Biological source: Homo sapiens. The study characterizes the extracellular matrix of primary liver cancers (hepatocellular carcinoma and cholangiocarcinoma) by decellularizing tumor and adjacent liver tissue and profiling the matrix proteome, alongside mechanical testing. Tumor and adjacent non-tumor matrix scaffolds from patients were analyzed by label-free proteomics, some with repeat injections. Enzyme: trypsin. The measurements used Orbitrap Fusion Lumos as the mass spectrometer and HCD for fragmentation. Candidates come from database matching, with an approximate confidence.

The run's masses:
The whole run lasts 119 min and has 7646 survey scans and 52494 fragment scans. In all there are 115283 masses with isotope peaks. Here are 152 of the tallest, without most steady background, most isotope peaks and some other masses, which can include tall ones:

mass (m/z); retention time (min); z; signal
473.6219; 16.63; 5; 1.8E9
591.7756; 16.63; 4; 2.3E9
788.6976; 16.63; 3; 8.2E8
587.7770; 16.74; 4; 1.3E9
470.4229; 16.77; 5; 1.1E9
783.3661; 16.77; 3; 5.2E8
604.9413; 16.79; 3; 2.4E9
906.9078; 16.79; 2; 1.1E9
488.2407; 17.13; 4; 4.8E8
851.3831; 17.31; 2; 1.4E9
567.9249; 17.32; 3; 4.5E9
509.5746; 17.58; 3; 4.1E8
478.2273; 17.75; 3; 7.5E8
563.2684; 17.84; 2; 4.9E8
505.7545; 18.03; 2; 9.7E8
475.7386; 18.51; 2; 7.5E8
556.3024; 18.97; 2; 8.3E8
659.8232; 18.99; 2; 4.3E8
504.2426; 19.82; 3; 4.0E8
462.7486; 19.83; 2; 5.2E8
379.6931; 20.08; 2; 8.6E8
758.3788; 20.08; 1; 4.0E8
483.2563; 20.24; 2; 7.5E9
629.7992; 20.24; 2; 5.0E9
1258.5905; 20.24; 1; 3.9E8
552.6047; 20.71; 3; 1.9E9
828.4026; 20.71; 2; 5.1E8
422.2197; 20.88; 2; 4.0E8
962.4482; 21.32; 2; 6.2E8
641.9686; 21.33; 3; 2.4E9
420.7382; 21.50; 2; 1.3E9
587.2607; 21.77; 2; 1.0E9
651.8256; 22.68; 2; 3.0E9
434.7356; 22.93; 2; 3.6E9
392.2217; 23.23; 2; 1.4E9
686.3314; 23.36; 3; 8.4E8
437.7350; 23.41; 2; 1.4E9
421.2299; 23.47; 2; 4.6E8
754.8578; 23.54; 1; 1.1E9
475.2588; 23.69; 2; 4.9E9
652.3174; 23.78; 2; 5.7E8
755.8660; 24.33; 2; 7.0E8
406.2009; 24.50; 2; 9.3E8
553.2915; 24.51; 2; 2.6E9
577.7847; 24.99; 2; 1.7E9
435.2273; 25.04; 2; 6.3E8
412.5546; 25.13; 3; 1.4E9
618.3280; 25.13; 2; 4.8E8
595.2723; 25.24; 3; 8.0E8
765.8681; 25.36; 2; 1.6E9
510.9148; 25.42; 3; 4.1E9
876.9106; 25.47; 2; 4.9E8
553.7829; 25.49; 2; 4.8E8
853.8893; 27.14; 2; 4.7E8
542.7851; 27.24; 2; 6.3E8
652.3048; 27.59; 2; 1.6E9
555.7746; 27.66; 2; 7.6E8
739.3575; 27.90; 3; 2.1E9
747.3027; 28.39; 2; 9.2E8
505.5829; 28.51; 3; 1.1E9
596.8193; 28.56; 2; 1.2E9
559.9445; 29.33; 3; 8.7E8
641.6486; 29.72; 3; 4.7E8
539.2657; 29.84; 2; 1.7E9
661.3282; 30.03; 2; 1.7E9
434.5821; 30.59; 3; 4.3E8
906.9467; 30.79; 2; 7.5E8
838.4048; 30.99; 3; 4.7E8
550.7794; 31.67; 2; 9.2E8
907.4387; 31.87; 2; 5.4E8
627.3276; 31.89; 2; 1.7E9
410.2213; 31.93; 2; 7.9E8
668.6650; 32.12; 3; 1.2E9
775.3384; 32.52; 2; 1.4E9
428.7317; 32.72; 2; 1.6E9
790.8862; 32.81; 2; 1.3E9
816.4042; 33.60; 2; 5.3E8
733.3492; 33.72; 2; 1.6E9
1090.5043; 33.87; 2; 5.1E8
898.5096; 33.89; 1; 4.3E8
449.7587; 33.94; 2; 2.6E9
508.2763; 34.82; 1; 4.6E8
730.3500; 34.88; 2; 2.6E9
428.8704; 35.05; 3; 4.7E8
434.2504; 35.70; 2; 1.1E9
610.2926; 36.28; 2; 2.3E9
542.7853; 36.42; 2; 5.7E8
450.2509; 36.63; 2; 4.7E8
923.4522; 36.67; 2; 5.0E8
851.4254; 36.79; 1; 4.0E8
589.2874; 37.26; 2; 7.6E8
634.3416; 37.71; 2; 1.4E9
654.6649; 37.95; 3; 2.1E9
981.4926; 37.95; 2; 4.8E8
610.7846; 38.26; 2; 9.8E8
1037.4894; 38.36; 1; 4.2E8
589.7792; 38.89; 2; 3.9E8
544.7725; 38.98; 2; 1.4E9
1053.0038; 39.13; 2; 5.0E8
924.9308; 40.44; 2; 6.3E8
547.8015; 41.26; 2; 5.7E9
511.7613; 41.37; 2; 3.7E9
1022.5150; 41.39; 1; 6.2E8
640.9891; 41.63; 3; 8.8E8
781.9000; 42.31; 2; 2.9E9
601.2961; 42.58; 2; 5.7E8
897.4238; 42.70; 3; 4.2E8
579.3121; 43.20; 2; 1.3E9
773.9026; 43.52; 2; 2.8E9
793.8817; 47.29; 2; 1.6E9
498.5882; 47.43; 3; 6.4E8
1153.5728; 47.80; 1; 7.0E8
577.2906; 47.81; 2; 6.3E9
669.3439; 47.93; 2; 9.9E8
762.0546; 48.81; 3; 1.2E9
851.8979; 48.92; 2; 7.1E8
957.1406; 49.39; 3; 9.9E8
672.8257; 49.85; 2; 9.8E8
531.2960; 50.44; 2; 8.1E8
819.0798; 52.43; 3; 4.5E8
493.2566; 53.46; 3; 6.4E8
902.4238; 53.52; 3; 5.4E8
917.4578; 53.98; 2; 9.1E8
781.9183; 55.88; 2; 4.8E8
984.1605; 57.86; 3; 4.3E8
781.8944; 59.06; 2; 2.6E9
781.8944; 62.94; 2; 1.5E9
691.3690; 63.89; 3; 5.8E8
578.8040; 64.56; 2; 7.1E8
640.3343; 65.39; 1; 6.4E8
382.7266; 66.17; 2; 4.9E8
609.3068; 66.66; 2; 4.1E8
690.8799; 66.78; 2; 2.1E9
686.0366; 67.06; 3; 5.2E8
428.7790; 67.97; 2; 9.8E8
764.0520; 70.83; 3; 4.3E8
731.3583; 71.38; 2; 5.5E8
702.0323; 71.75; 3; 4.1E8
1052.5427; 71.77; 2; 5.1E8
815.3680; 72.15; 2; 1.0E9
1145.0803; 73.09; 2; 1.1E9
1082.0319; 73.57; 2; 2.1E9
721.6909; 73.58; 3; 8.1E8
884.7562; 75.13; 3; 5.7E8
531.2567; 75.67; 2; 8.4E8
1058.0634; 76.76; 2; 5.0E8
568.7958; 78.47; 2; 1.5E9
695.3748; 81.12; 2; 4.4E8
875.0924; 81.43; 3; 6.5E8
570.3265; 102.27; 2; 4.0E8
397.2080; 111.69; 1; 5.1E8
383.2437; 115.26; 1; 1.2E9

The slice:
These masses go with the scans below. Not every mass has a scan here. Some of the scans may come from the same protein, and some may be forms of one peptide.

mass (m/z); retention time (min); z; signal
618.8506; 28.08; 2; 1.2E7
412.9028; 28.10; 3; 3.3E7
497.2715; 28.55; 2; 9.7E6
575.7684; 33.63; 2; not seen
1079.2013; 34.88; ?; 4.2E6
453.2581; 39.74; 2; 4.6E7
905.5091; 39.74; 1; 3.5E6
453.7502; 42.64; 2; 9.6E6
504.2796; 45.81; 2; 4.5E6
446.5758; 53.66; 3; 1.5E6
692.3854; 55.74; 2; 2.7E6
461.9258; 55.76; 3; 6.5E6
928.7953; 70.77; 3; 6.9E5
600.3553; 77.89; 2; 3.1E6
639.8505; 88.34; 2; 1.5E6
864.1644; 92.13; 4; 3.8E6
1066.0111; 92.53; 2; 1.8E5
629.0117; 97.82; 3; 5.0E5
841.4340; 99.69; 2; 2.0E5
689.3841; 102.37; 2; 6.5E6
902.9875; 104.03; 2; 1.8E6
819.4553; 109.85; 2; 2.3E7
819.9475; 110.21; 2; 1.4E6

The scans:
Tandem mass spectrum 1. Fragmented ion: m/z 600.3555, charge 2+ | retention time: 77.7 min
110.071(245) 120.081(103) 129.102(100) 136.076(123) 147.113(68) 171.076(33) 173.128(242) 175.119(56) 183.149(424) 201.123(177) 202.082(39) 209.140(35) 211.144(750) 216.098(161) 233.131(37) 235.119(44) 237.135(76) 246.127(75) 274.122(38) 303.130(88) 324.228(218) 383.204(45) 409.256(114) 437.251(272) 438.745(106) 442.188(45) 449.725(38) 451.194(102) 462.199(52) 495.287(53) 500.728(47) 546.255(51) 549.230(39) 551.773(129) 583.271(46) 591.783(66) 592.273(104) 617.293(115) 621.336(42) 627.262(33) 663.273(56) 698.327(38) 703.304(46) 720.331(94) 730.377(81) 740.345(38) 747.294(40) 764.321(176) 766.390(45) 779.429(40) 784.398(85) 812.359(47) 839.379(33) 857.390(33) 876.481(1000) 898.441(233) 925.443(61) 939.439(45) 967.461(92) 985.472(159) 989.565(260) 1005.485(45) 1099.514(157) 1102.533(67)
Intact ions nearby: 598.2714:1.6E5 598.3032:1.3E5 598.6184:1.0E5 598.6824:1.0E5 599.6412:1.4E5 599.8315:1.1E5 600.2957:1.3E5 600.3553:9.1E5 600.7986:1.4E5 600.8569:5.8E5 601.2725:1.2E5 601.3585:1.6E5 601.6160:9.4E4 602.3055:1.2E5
Top hit: PIIPADYVAIK
How sure: 55%
Fragment annotation: y8 876.48 | b2 211.14 | a2 183.15 | y9 989.57 | b3 324.23 | immonium Y 136.08 | int(PADYVA) 617.29 | y8++ 438.75 | y1-H2O 129.10 | y1 147.11 | y9++ 495.29 | int(PADYV) 546.26 | y7 779.43

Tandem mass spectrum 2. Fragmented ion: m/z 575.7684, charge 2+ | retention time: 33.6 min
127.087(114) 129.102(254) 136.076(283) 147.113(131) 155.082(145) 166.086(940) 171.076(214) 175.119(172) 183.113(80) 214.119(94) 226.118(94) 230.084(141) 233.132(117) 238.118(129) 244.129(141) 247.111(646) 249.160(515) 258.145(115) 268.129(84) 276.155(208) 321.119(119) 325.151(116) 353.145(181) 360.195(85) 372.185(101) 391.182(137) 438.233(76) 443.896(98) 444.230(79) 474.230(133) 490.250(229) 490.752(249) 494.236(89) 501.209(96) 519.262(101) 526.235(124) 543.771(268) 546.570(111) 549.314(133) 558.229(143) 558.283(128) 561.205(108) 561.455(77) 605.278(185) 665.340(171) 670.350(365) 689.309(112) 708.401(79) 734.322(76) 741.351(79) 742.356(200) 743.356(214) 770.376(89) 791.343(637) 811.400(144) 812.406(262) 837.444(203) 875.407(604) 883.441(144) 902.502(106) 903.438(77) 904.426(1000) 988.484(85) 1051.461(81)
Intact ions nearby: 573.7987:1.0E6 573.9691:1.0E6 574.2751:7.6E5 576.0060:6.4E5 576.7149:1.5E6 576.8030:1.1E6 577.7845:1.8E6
Top hit: VM(ox)IGEN(deam)VDEK
How sure: 99%
Fragment annotation: y8 904.43 | b2 247.11 | y7 791.34 | precursor-CH4SO++ 543.77 | y1-H2O 129.10 | y4 490.25 | y2 276.16 | y5 605.28 | y3 391.18 | y1 147.11 | y9++ 526.24 | y2-H2O 258.15 | y9-CH4SO++ 494.24 | b3 360.20 | y9 1051.46 | b2-CH4SO 183.11 | y6 734.32

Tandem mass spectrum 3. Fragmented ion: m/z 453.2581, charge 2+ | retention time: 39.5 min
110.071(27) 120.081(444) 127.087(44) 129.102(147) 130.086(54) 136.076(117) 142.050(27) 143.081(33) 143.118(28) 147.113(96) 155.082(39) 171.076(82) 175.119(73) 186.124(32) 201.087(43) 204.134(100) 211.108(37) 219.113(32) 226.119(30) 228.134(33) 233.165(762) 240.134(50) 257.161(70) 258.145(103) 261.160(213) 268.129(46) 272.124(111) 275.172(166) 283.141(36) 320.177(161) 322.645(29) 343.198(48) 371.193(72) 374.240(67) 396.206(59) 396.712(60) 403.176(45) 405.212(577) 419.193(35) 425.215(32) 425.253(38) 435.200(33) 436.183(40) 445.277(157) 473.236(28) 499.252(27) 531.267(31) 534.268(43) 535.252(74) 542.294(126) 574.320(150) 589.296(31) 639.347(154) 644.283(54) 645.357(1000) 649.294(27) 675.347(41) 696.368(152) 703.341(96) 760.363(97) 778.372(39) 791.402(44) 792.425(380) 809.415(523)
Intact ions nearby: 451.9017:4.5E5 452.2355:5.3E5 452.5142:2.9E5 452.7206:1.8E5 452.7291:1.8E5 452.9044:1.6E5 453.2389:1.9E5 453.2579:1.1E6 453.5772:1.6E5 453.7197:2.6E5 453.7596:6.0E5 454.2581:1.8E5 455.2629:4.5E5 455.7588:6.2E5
Top hit: LFAEAVQK
How sure: 99%
Fragment annotation: y6 645.36 | a2 233.17 | immonium F 120.08 | y7 792.43 | b2 261.16 | y2 275.17 | y4 445.28 | y5 574.32 | y1-H2O 129.10 | int(AEA) 272.12 | y2-NH3 258.15 | y1 147.11 | int(AEAV) 371.19 | y2-H2O 257.16 | y3 374.24 | y7++ 396.71 | y1-NH3 130.09 | int(AE) 201.09 | int(FAEA) 419.19 | int(VQ) 228.13 | int(FA) 219.11

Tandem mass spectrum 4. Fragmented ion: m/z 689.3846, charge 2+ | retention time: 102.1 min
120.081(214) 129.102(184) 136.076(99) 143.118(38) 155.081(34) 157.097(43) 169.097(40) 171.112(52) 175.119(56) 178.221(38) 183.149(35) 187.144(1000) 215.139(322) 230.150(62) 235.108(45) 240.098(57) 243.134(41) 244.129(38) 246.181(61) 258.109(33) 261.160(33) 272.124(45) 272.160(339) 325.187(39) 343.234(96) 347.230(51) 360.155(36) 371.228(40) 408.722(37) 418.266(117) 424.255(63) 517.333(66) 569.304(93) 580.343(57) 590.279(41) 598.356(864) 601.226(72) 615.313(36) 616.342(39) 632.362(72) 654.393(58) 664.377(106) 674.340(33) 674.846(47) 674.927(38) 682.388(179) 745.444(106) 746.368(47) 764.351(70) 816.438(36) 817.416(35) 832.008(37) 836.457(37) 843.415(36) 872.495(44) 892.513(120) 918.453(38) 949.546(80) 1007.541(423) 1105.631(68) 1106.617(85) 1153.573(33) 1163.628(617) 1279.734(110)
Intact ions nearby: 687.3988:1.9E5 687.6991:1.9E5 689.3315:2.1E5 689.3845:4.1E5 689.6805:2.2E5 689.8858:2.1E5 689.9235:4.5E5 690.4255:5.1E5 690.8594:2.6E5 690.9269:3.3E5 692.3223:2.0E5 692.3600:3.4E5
Top hit: TLGVDFIDVATKV
How sure: 99%
Fragment annotation: a2 187.14 | y11 1163.63 | y9 1007.54 | b3 272.16 | b2 215.14 | immonium F 120.08 | int(GV-CO) 129.10 | y8 892.51 | y4 418.27 | y7 745.44 | a4 343.23 | y10 1106.62 | y6 632.36 | y5 517.33 | int(TK) 230.15 | y2 246.18 | int(LG) 171.11 | y3 347.23 | int(GVD) 272.12 | int(GV) 157.10 | b4 371.23 | int(LG-CO) 143.12 | b6-H2O 615.31 | int(FI) 261.16

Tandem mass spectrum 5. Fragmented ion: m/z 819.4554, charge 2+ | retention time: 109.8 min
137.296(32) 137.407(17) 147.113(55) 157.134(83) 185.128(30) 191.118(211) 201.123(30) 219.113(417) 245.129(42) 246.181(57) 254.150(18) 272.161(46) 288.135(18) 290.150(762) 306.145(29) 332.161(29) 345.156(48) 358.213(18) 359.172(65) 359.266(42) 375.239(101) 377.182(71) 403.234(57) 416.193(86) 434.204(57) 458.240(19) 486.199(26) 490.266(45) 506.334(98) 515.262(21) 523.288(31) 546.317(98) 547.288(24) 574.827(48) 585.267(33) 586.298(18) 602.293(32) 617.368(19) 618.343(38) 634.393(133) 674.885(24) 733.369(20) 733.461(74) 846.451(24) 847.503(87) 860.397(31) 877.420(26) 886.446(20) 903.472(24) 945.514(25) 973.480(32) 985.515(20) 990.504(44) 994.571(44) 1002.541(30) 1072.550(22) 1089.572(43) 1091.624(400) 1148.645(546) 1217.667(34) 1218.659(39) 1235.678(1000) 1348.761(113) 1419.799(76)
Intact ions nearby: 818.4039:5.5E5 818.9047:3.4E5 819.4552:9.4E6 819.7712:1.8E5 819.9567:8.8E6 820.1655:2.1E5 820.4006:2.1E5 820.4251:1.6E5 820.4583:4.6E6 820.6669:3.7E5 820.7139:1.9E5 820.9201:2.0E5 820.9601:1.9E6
Top hit: AFAISGPFNVQFLVK
How sure: 99%
Fragment annotation: y11 1235.68 | b3 290.15 | y10 1148.65 | b2 219.11 | y9 1091.62 | a2 191.12 | y5 634.39 | y12 1348.76 | a4 375.24 | y4 506.33 | y9++ 546.32 | y7 847.50 | int(GPFN) 416.19 | int(AI-CO) 157.13 | y13 1419.80 | y6 733.46 | int(PFN) 359.17 | y2 246.18 | b4 403.23 | y1 147.11 | y10++ 574.83 | int(AIS) 272.16 | b5 490.27 | y8 994.57 | int(PF) 245.13 | y3 359.27 | y11-NH3 1218.66 | y11++ 618.34 | y11-H2O 1217.67 | int(IS) 201.12 | int(AI) 185.13 | b6 547.29 | y12++ 674.89 | int(PFNVQF) 733.37 | int(PFNV) 458.24 | y5-NH3 617.37 | int(AIS-H2O) 254.15 | int(PFNVQ) 586.30

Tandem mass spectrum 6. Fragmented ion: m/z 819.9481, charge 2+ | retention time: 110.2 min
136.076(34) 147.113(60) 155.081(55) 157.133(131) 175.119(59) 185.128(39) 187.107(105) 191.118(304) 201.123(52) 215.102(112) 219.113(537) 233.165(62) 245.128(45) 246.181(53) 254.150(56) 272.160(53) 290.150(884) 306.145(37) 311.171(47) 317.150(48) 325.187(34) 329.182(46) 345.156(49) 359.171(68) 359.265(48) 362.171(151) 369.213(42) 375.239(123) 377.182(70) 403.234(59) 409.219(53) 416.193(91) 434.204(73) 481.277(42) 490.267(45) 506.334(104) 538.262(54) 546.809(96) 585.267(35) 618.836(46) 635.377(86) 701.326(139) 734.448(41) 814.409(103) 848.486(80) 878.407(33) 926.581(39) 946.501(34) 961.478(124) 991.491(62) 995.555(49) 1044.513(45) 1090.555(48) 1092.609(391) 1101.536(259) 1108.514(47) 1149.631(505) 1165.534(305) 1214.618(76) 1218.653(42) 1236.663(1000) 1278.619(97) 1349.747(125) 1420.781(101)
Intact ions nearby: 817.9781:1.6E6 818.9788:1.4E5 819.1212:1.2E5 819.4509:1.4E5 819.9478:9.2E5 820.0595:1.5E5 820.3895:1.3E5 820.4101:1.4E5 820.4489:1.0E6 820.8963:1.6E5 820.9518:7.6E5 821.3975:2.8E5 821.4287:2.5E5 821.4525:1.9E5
Against scan 5, the neutral mass is about 0.99 Da heavier. Recurring here: that scan's b2, b3, b4, b5, y1, y2, y3 and y4. Moved by the same mass: scan 5's y5 to 635.38, y6 to 734.45, y7 to 848.49, y8 to 995.56, y9 to 1092.61.
Top hit: AFAISGPFNVQ(deam)FLVK
How sure: 99%
Fragment annotation: y11 1236.66 | b3 290.15 | b2 219.11 | y10 1149.63 | y9 1092.61 | a2 191.12 | int(AI-CO) 157.13 | y12 1349.75 | a4 375.24 | y4 506.33 | y13 1420.78 | y9++ 546.81 | int(GPFN) 416.19 | y5 635.38 | y7 848.49 | int(PFN) 359.17 | y1 147.11 | b4 403.23 | int(AIS-H2O) 254.15 | int(GP) 155.08 | y2 246.18 | int(AIS) 272.16 | int(IS) 201.12 | y8 995.56 | y3 359.27 | int(AISG) 329.18 | y11++ 618.84 | int(PF) 245.13 | b5 490.27 | y11-H2O 1218.65 | y6 734.45 | int(AI) 185.13

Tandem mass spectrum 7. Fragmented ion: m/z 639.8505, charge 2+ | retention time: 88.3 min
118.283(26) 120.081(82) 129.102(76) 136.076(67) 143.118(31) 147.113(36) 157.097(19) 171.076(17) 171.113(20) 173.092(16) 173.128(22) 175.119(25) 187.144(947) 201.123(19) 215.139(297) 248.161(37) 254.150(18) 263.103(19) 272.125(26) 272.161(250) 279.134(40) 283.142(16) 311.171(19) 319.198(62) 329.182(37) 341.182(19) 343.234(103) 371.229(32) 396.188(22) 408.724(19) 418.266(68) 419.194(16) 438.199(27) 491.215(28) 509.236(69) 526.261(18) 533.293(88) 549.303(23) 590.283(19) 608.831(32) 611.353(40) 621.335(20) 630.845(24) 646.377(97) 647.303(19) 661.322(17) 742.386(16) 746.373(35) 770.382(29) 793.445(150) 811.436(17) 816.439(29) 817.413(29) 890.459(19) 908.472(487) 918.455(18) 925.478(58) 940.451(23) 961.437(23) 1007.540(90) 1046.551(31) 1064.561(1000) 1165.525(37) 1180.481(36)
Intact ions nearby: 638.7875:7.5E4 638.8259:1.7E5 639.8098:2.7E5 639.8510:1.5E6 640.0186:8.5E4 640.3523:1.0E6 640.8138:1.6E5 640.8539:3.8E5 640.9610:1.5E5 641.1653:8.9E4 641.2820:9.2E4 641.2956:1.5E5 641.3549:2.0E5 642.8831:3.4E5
Relative to scan 4, this peptide measures about 99.07 Da lighter. The peaks in common include that scan's b2, b3 and b4. Moved by the same mass: scan 4's y2 to 147.11 (y1 here), y3 to 248.16 (y2 here), y4 to 319.20 (y3 here), y5 to 418.27 (y4 here), y6 to 533.29 (y5 here).
Top hit: TLGVDFIDVATK
How sure: 99%
Fragment annotation: y10 1064.56 | a2 187.14 | y8 908.47 | b2 215.14 | b3 272.16 | y7 793.45 | a4 343.23 | y6 646.38 | y9 1007.54 | y5 533.29 | immonium F 120.08 | y1-H2O 129.10 | y4 418.27 | y3 319.20 | y2 248.16 | y1 147.11 | b4 371.23 | int(LG-CO) 143.12 | y10-H2O 1046.55 | int(DFID) 491.22 | int(GVD) 272.13 | precursor-H2O++ 630.85 | int(LG) 171.11 | y8-H2O 890.46 | int(GV) 157.10 | int(DF) 263.10 | b3-H2O 254.15 | int(AT) 173.09 | int(GVDF) 419.19

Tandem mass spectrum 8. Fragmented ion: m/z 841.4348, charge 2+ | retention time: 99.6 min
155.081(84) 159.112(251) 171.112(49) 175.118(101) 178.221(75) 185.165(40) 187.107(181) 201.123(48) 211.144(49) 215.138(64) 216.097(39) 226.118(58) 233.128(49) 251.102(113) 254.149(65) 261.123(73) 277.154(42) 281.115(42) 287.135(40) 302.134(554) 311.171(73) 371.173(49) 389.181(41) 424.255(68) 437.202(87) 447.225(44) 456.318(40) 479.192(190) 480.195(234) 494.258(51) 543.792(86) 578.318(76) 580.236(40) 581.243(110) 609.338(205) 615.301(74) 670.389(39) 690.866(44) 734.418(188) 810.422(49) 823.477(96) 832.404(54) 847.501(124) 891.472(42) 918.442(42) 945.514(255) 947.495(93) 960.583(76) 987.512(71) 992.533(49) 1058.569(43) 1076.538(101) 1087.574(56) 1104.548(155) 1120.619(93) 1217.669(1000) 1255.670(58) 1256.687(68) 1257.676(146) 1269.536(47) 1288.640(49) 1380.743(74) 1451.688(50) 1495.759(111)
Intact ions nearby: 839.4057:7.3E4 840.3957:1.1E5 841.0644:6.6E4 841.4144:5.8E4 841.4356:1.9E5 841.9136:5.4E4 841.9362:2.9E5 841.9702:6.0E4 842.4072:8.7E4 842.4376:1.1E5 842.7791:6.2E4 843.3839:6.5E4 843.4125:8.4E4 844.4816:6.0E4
Top hit: SVDYPC(cam)LLRPSYVL
How sure: 99%
Fragment annotation: y10 1217.67 | b3 302.13 | a2 159.11 | y10++ 609.34 | y6 734.42 | b2 187.11 | b9 1104.55 | y7 847.50 | int(SY) 251.10 | y12 1495.76 | y9 1120.62 | y5 578.32 | y8 960.58 | y11 1380.74 | int(YP) 261.12 | y7++ 424.26 | b12 1451.69 | b11 1288.64 | int(YP-CO) 233.13 | int(PC(cam)L) 371.17 | y11++ 690.87 | int(PSYV) 447.23

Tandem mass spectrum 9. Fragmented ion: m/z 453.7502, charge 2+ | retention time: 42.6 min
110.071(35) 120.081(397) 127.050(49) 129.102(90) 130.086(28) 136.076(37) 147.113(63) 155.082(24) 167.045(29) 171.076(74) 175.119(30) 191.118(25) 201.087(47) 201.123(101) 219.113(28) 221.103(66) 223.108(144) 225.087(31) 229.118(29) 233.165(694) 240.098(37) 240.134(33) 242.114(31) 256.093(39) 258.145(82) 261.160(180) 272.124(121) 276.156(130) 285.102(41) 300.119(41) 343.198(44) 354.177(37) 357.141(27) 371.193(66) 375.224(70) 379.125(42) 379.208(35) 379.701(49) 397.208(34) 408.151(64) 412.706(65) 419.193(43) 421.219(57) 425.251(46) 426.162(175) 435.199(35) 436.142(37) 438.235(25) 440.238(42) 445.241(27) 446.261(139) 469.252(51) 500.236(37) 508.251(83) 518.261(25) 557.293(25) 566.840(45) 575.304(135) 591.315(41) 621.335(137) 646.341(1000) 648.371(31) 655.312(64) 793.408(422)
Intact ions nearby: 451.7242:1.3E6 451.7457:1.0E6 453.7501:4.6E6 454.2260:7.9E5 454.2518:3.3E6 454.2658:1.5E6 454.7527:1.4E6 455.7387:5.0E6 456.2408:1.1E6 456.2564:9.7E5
Compared with scan 3, this peptide measures about 0.98 Da heavier. Recurring here: that scan's b2 and y1. Shifted by that mass: that scan's y2 to 276.16, y3 to 375.22, y4 to 446.26, y5 to 575.30, y6 to 646.34.
Top hit: LFAEAVQ(deam)K
How sure: 99%
Fragment annotation: y6 646.34 | a2 233.17 | y7 793.41 | immonium F 120.08 | b2 261.16 | y4 446.26 | y5 575.30 | y2 276.16 | int(AEA) 272.12 | int(VQ(deam)-CO) 201.12 | y1-H2O 129.10 | y2-H2O 258.15 | y3 375.22 | int(AEAV) 371.19 | y1 147.11 | int(AE) 201.09 | int(FAEA) 419.19 | y7++ 397.21 | int(VQ(deam)) 229.12 | int(FA) 219.11 | y1-NH3 130.09 | precursor-NH3++ 445.24 | int(FA-CO) 191.12 | y5-H2O 557.29

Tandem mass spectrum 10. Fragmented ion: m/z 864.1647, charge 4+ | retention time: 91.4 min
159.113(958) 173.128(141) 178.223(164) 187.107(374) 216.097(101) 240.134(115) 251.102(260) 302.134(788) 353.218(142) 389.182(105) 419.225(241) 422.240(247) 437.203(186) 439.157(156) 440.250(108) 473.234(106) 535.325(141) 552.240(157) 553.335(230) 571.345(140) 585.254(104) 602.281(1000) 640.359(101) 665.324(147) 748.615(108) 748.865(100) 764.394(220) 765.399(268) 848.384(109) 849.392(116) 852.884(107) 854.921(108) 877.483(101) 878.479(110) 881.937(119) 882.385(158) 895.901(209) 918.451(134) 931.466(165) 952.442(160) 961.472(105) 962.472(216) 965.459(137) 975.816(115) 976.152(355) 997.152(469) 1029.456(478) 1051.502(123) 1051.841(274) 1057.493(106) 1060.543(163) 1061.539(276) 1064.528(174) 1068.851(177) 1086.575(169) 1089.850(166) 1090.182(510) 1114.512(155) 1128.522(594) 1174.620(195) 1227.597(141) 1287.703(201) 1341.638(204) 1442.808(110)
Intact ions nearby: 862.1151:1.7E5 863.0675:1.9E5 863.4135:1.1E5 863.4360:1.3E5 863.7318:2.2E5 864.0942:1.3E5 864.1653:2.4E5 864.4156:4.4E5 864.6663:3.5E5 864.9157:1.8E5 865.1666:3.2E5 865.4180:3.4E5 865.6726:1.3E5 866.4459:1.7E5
Top hit: SVDYPC(cam)LLRPSYVLSGSAM(ox)NVVFSEDEM(ox)KK
How sure: 90%
Fragment annotation: a2 159.11 | b3 302.13 | y9 1128.52 | y28+++ 13C 1090.18 | y8 1029.46 | y26+++ 997.15 | b2 187.11 | y27+++ 13C 1051.84 | y3 422.24 | y16++ 895.90 | y11 1341.64 | y9-CH4SO 1064.53 | y28+++ 1089.85 | y17++ 952.44 | y7 882.39 | y10 1227.60 | y8-CH4SO 965.46 | y27+++ 1051.50 | int(PC(cam)LLR) 640.36 | int(GSA) 216.10

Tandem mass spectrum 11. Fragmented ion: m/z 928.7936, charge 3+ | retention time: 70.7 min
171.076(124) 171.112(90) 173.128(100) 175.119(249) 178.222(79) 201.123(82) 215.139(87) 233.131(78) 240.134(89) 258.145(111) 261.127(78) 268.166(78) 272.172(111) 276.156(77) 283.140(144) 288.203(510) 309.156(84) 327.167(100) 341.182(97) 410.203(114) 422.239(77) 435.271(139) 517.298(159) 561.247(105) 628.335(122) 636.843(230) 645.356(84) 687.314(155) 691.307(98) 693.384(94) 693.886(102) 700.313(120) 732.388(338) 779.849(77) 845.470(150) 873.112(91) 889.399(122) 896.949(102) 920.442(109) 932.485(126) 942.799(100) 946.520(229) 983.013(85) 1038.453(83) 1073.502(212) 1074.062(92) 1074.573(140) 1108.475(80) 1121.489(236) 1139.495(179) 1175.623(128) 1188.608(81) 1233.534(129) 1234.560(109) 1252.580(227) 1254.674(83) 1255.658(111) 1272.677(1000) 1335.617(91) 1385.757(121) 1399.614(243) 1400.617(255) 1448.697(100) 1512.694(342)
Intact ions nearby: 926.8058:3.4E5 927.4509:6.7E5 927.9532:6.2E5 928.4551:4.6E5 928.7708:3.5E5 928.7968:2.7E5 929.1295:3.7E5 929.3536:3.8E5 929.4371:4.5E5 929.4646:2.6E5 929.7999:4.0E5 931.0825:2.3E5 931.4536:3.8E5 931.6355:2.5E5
Top hit: VEDAGVHSGDATLM(ox)LPTQTISQGAIEK
How sure: 99%
Fragment annotation: y12 1272.68 | b15 1512.69 | y7 732.39 | b14 13C 1400.62 | b14 1399.61 | b12-H2O 1121.49 | y12++ 636.84 | y9 946.52 | b13 1252.58 | b12 1139.50 | y5 517.30 | y8 845.47 | y10 1074.57 | y11 1175.62 | y6-NH3 628.34 | y13 1385.76 | b14++ 700.31 | y2-H2O 258.15 | y12-NH3 1255.66 | b13-H2O 1234.56 | b12-H2O++ 561.25 | y13++ 13C 693.89 | b15-CH4SO 1448.70 | int(PTQ) 327.17 | b14-H2O++ 691.31 | y13++ 693.38 | b14-CH4SO 1335.62 | int(TL) 215.14 | int(PTQ-H2O) 309.16 | y6 645.36 | y12-H2O 1254.67 | b11 1038.45 | a2 201.12 | int(LM(ox)-CO) 233.13 | int(LM(ox)) 261.13 | y2 276.16

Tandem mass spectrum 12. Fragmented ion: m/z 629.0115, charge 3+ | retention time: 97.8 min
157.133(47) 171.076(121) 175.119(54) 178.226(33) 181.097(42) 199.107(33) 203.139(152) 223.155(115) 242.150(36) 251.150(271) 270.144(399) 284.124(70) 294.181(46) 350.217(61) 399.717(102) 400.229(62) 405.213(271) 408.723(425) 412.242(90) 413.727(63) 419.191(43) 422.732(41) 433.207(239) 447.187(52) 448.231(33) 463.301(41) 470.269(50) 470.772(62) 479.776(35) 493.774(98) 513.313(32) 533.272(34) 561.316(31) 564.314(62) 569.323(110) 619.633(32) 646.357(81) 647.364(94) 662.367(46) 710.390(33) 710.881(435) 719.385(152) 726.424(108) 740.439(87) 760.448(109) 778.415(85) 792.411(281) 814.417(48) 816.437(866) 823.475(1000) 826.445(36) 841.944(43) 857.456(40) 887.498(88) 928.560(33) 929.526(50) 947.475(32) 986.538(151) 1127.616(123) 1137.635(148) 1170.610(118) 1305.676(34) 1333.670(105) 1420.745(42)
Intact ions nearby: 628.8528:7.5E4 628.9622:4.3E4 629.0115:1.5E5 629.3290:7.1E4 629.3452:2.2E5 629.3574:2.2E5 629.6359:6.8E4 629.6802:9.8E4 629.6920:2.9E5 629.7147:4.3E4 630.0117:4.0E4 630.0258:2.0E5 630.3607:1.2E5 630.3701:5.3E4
Top hit: HLPTLDHPIIPADYVAI
How sure: 80%
Fragment annotation: b13++ 710.88 | b14++ 792.41 | b2 251.15 | y2 203.14 | b10 1137.64 | a2 223.16 | b10++ 569.32 | int(PAD) 284.12 | int(PADY) 447.19 | b7 814.42 | b15++ 841.94 | b13 1420.75 | y12-H2O 1305.68

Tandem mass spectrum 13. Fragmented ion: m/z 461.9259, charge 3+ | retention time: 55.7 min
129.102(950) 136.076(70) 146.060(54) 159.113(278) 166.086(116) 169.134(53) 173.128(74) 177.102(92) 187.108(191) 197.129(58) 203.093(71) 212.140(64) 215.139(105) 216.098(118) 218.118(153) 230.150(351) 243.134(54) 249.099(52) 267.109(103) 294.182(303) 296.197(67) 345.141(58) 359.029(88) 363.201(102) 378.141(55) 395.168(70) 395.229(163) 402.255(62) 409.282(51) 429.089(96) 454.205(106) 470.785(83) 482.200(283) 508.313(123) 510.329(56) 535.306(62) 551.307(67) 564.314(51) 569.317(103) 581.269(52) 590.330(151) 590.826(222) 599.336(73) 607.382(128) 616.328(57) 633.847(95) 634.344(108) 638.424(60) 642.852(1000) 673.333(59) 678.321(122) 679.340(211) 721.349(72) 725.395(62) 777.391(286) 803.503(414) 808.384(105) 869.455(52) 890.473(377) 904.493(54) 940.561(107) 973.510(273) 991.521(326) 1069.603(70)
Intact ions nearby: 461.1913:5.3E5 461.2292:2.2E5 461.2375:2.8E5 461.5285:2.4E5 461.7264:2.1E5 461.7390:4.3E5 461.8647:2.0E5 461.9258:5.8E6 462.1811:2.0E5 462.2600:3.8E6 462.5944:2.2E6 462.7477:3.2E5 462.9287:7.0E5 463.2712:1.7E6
Top hit: VSQEHPVVLTKF
How sure: 99%
Fragment annotation: y11++ 642.85 | y7 803.50 | int(TK) 230.15 | y2 294.18 | b7 777.39 | int(SQEH) 482.20 | a2 159.11 | y10-NH3++ 590.83 | b2 187.11 | y3 395.23 | y10-H2O++ 590.33 | y5 607.38 | y4 508.31 | b6 678.32 | int(SQ) 216.10 | y1 166.09 | y11-NH3++ 634.34 | y8 940.56 | int(LT) 215.14 | int(EH) 267.11 | y11-H2O++ 633.85 | y8++ 470.79 | y10++ 599.34 | int(QEH) 395.17 | y9 1069.60 | int(PVV) 296.20 | int(TK-H2O) 212.14 | y7++ 402.26 | y9++ 535.31 | int(PVVLTK) 638.42 | int(PV) 197.13 | int(SQE) 345.14 | int(PVVLT) 510.33 | int(PV-CO) 169.13 | b5 581.27 | int(EH-H2O) 249.10 | int(PVVL) 409.28

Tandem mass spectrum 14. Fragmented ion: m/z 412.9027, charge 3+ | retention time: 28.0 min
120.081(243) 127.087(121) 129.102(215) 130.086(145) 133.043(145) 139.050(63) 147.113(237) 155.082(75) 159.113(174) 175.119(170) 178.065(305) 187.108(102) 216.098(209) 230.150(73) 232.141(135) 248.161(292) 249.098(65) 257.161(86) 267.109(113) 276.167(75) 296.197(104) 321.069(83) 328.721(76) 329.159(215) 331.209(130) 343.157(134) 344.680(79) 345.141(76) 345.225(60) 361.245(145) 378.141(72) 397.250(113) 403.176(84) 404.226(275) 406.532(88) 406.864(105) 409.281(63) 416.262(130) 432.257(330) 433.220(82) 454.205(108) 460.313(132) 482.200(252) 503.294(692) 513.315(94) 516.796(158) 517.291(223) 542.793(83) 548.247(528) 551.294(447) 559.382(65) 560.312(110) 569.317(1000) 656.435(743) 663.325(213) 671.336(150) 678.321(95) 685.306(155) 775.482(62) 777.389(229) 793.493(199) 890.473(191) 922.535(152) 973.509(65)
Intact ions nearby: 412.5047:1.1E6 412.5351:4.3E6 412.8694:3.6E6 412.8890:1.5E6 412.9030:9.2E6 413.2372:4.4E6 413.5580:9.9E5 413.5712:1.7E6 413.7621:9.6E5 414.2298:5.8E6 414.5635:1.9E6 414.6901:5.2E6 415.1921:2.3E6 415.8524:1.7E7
Compared with scan 13, this peptide measures about 147.07 Da lighter. Shared peaks include that scan's b2, b6 and b7. Shifted by that mass: that scan's y2 to 147.11 (y1 here), y3 to 248.16 (y2 here), y4 to 361.25 (y3 here), y5 to 460.31 (y4 here), y7 to 656.44 (y6 here).
Top hit: VSQEHPVVLTK
How sure: 99%
Fragment annotation: y10++ 569.32 | y6 656.44 | y2 248.16 | int(SQEH) 482.20 | y1 147.11 | b7 777.39 | y9-NH3++ 517.29 | y1-H2O 129.10 | y7 793.49 | a2 159.11 | y9-H2O++ 516.80 | y8 922.54 | y3 361.25 | y1-NH3 130.09 | y4 460.31 | y7++ 397.25 | y10-H2O++ 560.31 | int(PVV) 296.20 | b2 187.11 | b6 678.32 | int(SQE) 345.14 | y6++ 328.72 | y2-H2O 230.15 | y5 559.38 | int(PVVL) 409.28 | y7-H2O 775.48

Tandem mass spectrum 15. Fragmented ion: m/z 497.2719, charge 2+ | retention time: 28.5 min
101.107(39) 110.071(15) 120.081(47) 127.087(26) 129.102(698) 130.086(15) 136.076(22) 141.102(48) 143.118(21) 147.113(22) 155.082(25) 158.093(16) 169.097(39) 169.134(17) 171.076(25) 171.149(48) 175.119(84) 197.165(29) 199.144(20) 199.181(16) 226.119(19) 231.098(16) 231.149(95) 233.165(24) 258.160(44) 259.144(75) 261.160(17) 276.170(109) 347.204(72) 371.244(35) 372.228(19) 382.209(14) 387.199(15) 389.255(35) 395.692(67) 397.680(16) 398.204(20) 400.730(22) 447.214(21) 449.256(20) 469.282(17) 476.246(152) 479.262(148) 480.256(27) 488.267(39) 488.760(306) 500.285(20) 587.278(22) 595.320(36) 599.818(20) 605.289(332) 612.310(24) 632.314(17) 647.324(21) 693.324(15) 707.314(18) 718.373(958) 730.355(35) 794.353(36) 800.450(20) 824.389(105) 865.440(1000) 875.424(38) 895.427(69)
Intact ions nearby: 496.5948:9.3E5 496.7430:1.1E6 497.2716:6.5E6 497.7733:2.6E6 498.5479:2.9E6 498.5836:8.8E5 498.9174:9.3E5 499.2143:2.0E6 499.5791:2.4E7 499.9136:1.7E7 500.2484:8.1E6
Top hit: KFLEEATR
How sure: 99%
Fragment annotation: y7 865.44 | b6 718.37 | y5 605.29 | precursor-NH3++ 488.76 | y4 476.25 | b2 276.17 | y1 175.12 | b2-NH3 259.14 | y3 347.20 | immonium F 120.08 | b2-H2O 258.16 | a1 101.11 | precursor-H2O++ 488.27 | b3 389.26 | b3-H2O 371.24 | int(FL-CO) 233.17 | y5-H2O 587.28 | b4-H2O 500.29 | b3-NH3 372.23 | int(FL) 261.16 | y1-NH3 158.09

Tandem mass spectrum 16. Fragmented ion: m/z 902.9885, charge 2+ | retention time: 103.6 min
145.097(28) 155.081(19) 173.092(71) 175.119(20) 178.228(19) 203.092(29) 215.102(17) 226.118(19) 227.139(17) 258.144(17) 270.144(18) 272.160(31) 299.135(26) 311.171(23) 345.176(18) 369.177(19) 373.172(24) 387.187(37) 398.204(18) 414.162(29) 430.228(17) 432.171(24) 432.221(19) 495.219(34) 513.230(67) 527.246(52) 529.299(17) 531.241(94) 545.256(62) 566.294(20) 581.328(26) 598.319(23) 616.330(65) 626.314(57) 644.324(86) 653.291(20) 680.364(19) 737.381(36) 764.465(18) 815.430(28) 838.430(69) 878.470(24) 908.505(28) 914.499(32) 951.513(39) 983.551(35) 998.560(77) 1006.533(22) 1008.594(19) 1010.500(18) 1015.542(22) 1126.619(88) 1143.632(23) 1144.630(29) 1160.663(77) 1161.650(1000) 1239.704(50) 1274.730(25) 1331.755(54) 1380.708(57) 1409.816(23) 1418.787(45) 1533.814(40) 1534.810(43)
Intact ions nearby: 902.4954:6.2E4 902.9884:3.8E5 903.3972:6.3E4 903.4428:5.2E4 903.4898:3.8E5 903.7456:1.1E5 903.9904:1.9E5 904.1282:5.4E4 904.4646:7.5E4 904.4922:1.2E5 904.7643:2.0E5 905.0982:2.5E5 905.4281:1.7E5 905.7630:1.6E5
Top hit: TAVDSGIPLLTN(deam)FQVTK
How sure: 50%
Close rivals: TAVDSGIPLLTNFQ(deam)VTK (prob. 45%)
The peaks do not settle the modification site.
Fragment annotation, assuming the first: y10 1161.65 | b6 531.24 | b7 644.32 | b2 173.09 | y7 838.43 | b6-H2O 513.23 | a7 616.33 | b7-H2O 626.31 | y12 1331.76 | y13 1418.79 | y14 13C 1534.81 | y14 1533.81 | y8 951.51 | b4 387.19 | y6 737.38 | b3 272.16 | y10-NH3 1144.63 | a2 145.10 | y10++ 581.33 | y11 1274.73 | int(AVDS) 373.17 | y10-H2O 1143.63 | b2-H2O 155.08 | b4-H2O 369.18 | int(SGI) 258.14 | int(VD) 215.10

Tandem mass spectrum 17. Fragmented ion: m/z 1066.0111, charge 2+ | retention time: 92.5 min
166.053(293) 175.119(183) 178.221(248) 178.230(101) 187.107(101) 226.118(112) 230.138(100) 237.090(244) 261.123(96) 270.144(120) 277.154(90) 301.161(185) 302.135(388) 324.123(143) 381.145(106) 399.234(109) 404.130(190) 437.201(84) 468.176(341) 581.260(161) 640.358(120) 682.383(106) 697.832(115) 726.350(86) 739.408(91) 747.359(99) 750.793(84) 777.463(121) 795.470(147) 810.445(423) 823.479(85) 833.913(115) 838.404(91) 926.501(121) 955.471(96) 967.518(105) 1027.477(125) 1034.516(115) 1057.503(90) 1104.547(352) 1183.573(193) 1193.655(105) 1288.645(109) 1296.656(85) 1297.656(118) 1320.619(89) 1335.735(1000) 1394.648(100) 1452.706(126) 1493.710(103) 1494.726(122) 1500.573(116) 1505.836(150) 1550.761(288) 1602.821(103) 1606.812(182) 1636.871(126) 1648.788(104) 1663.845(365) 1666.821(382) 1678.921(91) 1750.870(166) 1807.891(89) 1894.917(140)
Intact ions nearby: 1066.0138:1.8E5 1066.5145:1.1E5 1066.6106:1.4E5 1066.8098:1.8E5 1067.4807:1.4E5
Relative to scan 8, the neutral mass is about 449.15 Da heavier. The peaks in common include that scan's b2, b3, b9 and b11. Shifted by that mass, divided by the ion's charge: scan 8's y5 to 1027.48 (y10 here), y6 to 1183.57 (y11 here), y7 to 1296.66 (y12 here), y10 to 1666.82 (y15 here), y10++ to 833.91 (y15++ here).
Top hit: SVDYPC(cam)LLRPSYVLSGSAM(ox)
How sure: 99%
Fragment annotation: b3 302.14 | y15 1666.82 | b14 1663.85 | b9 1104.55 | y5 468.18 | y1 166.05 | b13 1550.76 | y2 237.09 | y11 1183.57 | b15 1750.87 | y6 581.26 | y3 324.12 | b17 1894.92 | y10 1027.48 | int(PC(cam)LLR) 640.36 | y12 13C 1297.66 | y15++ 833.91 | b11 1288.65 | y4 381.15 | y15-H2O 1648.79 | y15-CH4SO 1602.82 | b2 187.11 | int(YP) 261.12 | precursor-NH3++ 1057.50 | b16 1807.89 | b12++ 726.35 | y12 1296.66

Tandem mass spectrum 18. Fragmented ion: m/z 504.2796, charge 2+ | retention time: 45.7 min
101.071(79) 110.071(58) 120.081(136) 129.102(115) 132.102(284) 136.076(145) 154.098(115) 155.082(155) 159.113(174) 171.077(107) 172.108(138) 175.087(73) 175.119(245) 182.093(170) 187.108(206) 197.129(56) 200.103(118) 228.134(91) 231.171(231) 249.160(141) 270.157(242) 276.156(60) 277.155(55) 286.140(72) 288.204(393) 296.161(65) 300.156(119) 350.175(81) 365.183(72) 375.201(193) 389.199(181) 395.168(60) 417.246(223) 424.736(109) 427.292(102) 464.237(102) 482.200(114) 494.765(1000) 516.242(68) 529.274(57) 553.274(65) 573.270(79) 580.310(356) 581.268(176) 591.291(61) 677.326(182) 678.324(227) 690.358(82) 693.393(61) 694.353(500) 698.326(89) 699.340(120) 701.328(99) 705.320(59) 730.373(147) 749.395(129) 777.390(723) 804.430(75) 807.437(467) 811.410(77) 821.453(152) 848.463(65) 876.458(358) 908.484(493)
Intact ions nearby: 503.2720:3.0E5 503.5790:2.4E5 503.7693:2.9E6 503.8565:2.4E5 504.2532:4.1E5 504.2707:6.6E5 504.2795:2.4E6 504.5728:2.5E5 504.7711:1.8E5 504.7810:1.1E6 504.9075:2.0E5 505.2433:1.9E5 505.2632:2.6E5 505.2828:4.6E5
Against scan 14, the neutral mass is about 229.14 Da lighter. Recurring here: scan 14's b2, b6 and b7. Moved by the same mass: that scan's y3 to 132.10 (y1 here), y4 to 231.17 (y2 here), y6 to 427.29 (y4 here), y8 to 693.39 (y6 here).
Top hit: VSQEHPVVL
How sure: 99%
Fragment annotation: b7 777.39 | y8 908.48 | b8 876.46 | y1 132.10 | y2 231.17 | b6 678.32 | b2 187.11 | b7++ 389.20 | b5 581.27 | a2 159.11 | y7 821.45 | a7 749.40 | int(SQEH) 482.20 | y4 427.29 | immonium Q 101.07 | y7-NH3 804.43 | a8 848.46 | a5 553.27 | y6 693.39 | int(QEH) 395.17 | immonium H 110.07

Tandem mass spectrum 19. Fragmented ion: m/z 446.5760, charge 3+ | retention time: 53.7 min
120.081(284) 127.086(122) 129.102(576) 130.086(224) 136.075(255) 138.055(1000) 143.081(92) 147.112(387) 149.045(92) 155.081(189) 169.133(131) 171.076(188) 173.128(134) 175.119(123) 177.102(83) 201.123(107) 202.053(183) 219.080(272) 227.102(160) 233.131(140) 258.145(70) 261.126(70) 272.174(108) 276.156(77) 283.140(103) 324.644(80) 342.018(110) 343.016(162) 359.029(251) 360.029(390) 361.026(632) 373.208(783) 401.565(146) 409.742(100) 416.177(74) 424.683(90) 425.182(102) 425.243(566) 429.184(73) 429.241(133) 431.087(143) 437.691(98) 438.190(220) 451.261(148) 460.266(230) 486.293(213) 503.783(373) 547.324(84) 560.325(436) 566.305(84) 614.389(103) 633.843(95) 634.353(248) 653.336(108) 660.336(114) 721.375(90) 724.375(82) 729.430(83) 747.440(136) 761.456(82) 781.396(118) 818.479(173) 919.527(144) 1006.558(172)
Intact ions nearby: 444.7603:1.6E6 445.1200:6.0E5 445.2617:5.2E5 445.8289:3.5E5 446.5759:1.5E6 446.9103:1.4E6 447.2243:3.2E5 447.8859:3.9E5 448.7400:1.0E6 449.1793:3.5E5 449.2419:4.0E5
Top hit: AM(ox)LSTGFKIPQ(deam)K
How sure: 99%
Fragment annotation: y3 373.21 | y1-H2O 129.10 | precursor-CH4SO+++ 425.24 | y10++ 560.33 | y1 147.11 | y9++ 503.78 | immonium F 120.08 | b2 219.08 | y8++ 460.27 | y1-NH3 130.09 | y4 486.29 | b2-CH4SO 155.08 | y7 818.48 | y9 1006.56 | y8-H2O++ 451.26 | y8 919.53 | b7-CH4SO 660.34 | y5 614.39 | y7++ 409.74 | y11++ 633.84 | y6 761.46 | y2 276.16 | y2-H2O 258.15

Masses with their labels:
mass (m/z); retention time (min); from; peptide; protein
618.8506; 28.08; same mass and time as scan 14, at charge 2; VSQEHPVVLTK; CPS1
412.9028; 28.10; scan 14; VSQEHPVVLTK; CPS1
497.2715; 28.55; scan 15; KFLEEATR; CPS1
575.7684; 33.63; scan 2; VM(ox)IGEN(deam)VDEK; CPS1
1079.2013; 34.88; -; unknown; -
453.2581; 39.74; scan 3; LFAEAVQK; CPS1
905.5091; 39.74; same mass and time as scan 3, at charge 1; LFAEAVQK; CPS1
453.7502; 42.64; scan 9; LFAEAVQ(deam)K; CPS1
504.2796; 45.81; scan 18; VSQEHPVVL; CPS1
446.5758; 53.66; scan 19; AM(ox)LSTGFKIPQ(deam)K; CPS1
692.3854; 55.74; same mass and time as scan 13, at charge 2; VSQEHPVVLTKF; CPS1
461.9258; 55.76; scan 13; VSQEHPVVLTKF; CPS1
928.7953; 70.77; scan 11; VEDAGVHSGDATLM(ox)LPTQTISQGAIEK; CPS1
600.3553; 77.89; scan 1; PIIPADYVAIK (uncertain); CPS1, if the peptide is right
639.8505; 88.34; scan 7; TLGVDFIDVATK; CPS1
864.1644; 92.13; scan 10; SVDYPC(cam)LLRPSYVLSGSAM(ox)NVVFSEDEM(ox)KK; CPS1
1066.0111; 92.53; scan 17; SVDYPC(cam)LLRPSYVLSGSAM(ox); CPS1
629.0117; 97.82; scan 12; HLPTLDHPIIPADYVAI (uncertain); CPS1, if the peptide is right
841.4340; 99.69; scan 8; SVDYPC(cam)LLRPSYVL; CPS1
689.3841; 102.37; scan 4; TLGVDFIDVATKV; CPS1
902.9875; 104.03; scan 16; TAVDSGIPLLTN(deam)FQVTK (site uncertain); CPS1
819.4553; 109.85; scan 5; AFAISGPFNVQFLVK; CPS1
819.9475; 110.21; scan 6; AFAISGPFNVQ(deam)FLVK; CPS1

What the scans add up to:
- Scans 2, 3, 4, 5, 6, 7, 8, 9, 10, 11, 13, 14, 15, 16, 17, 18 and 19: 15 peptides of Carbamoyl-phosphate synthase [ammonia], mitochondrial (CPS1, P31327). These scans cover residues 1121-1169, 1196-1222, 1233-1247, 1270-1291, 1349-1360 and 1455-1479 of its 1500 residues. Scans 1 and 12 may belong here too.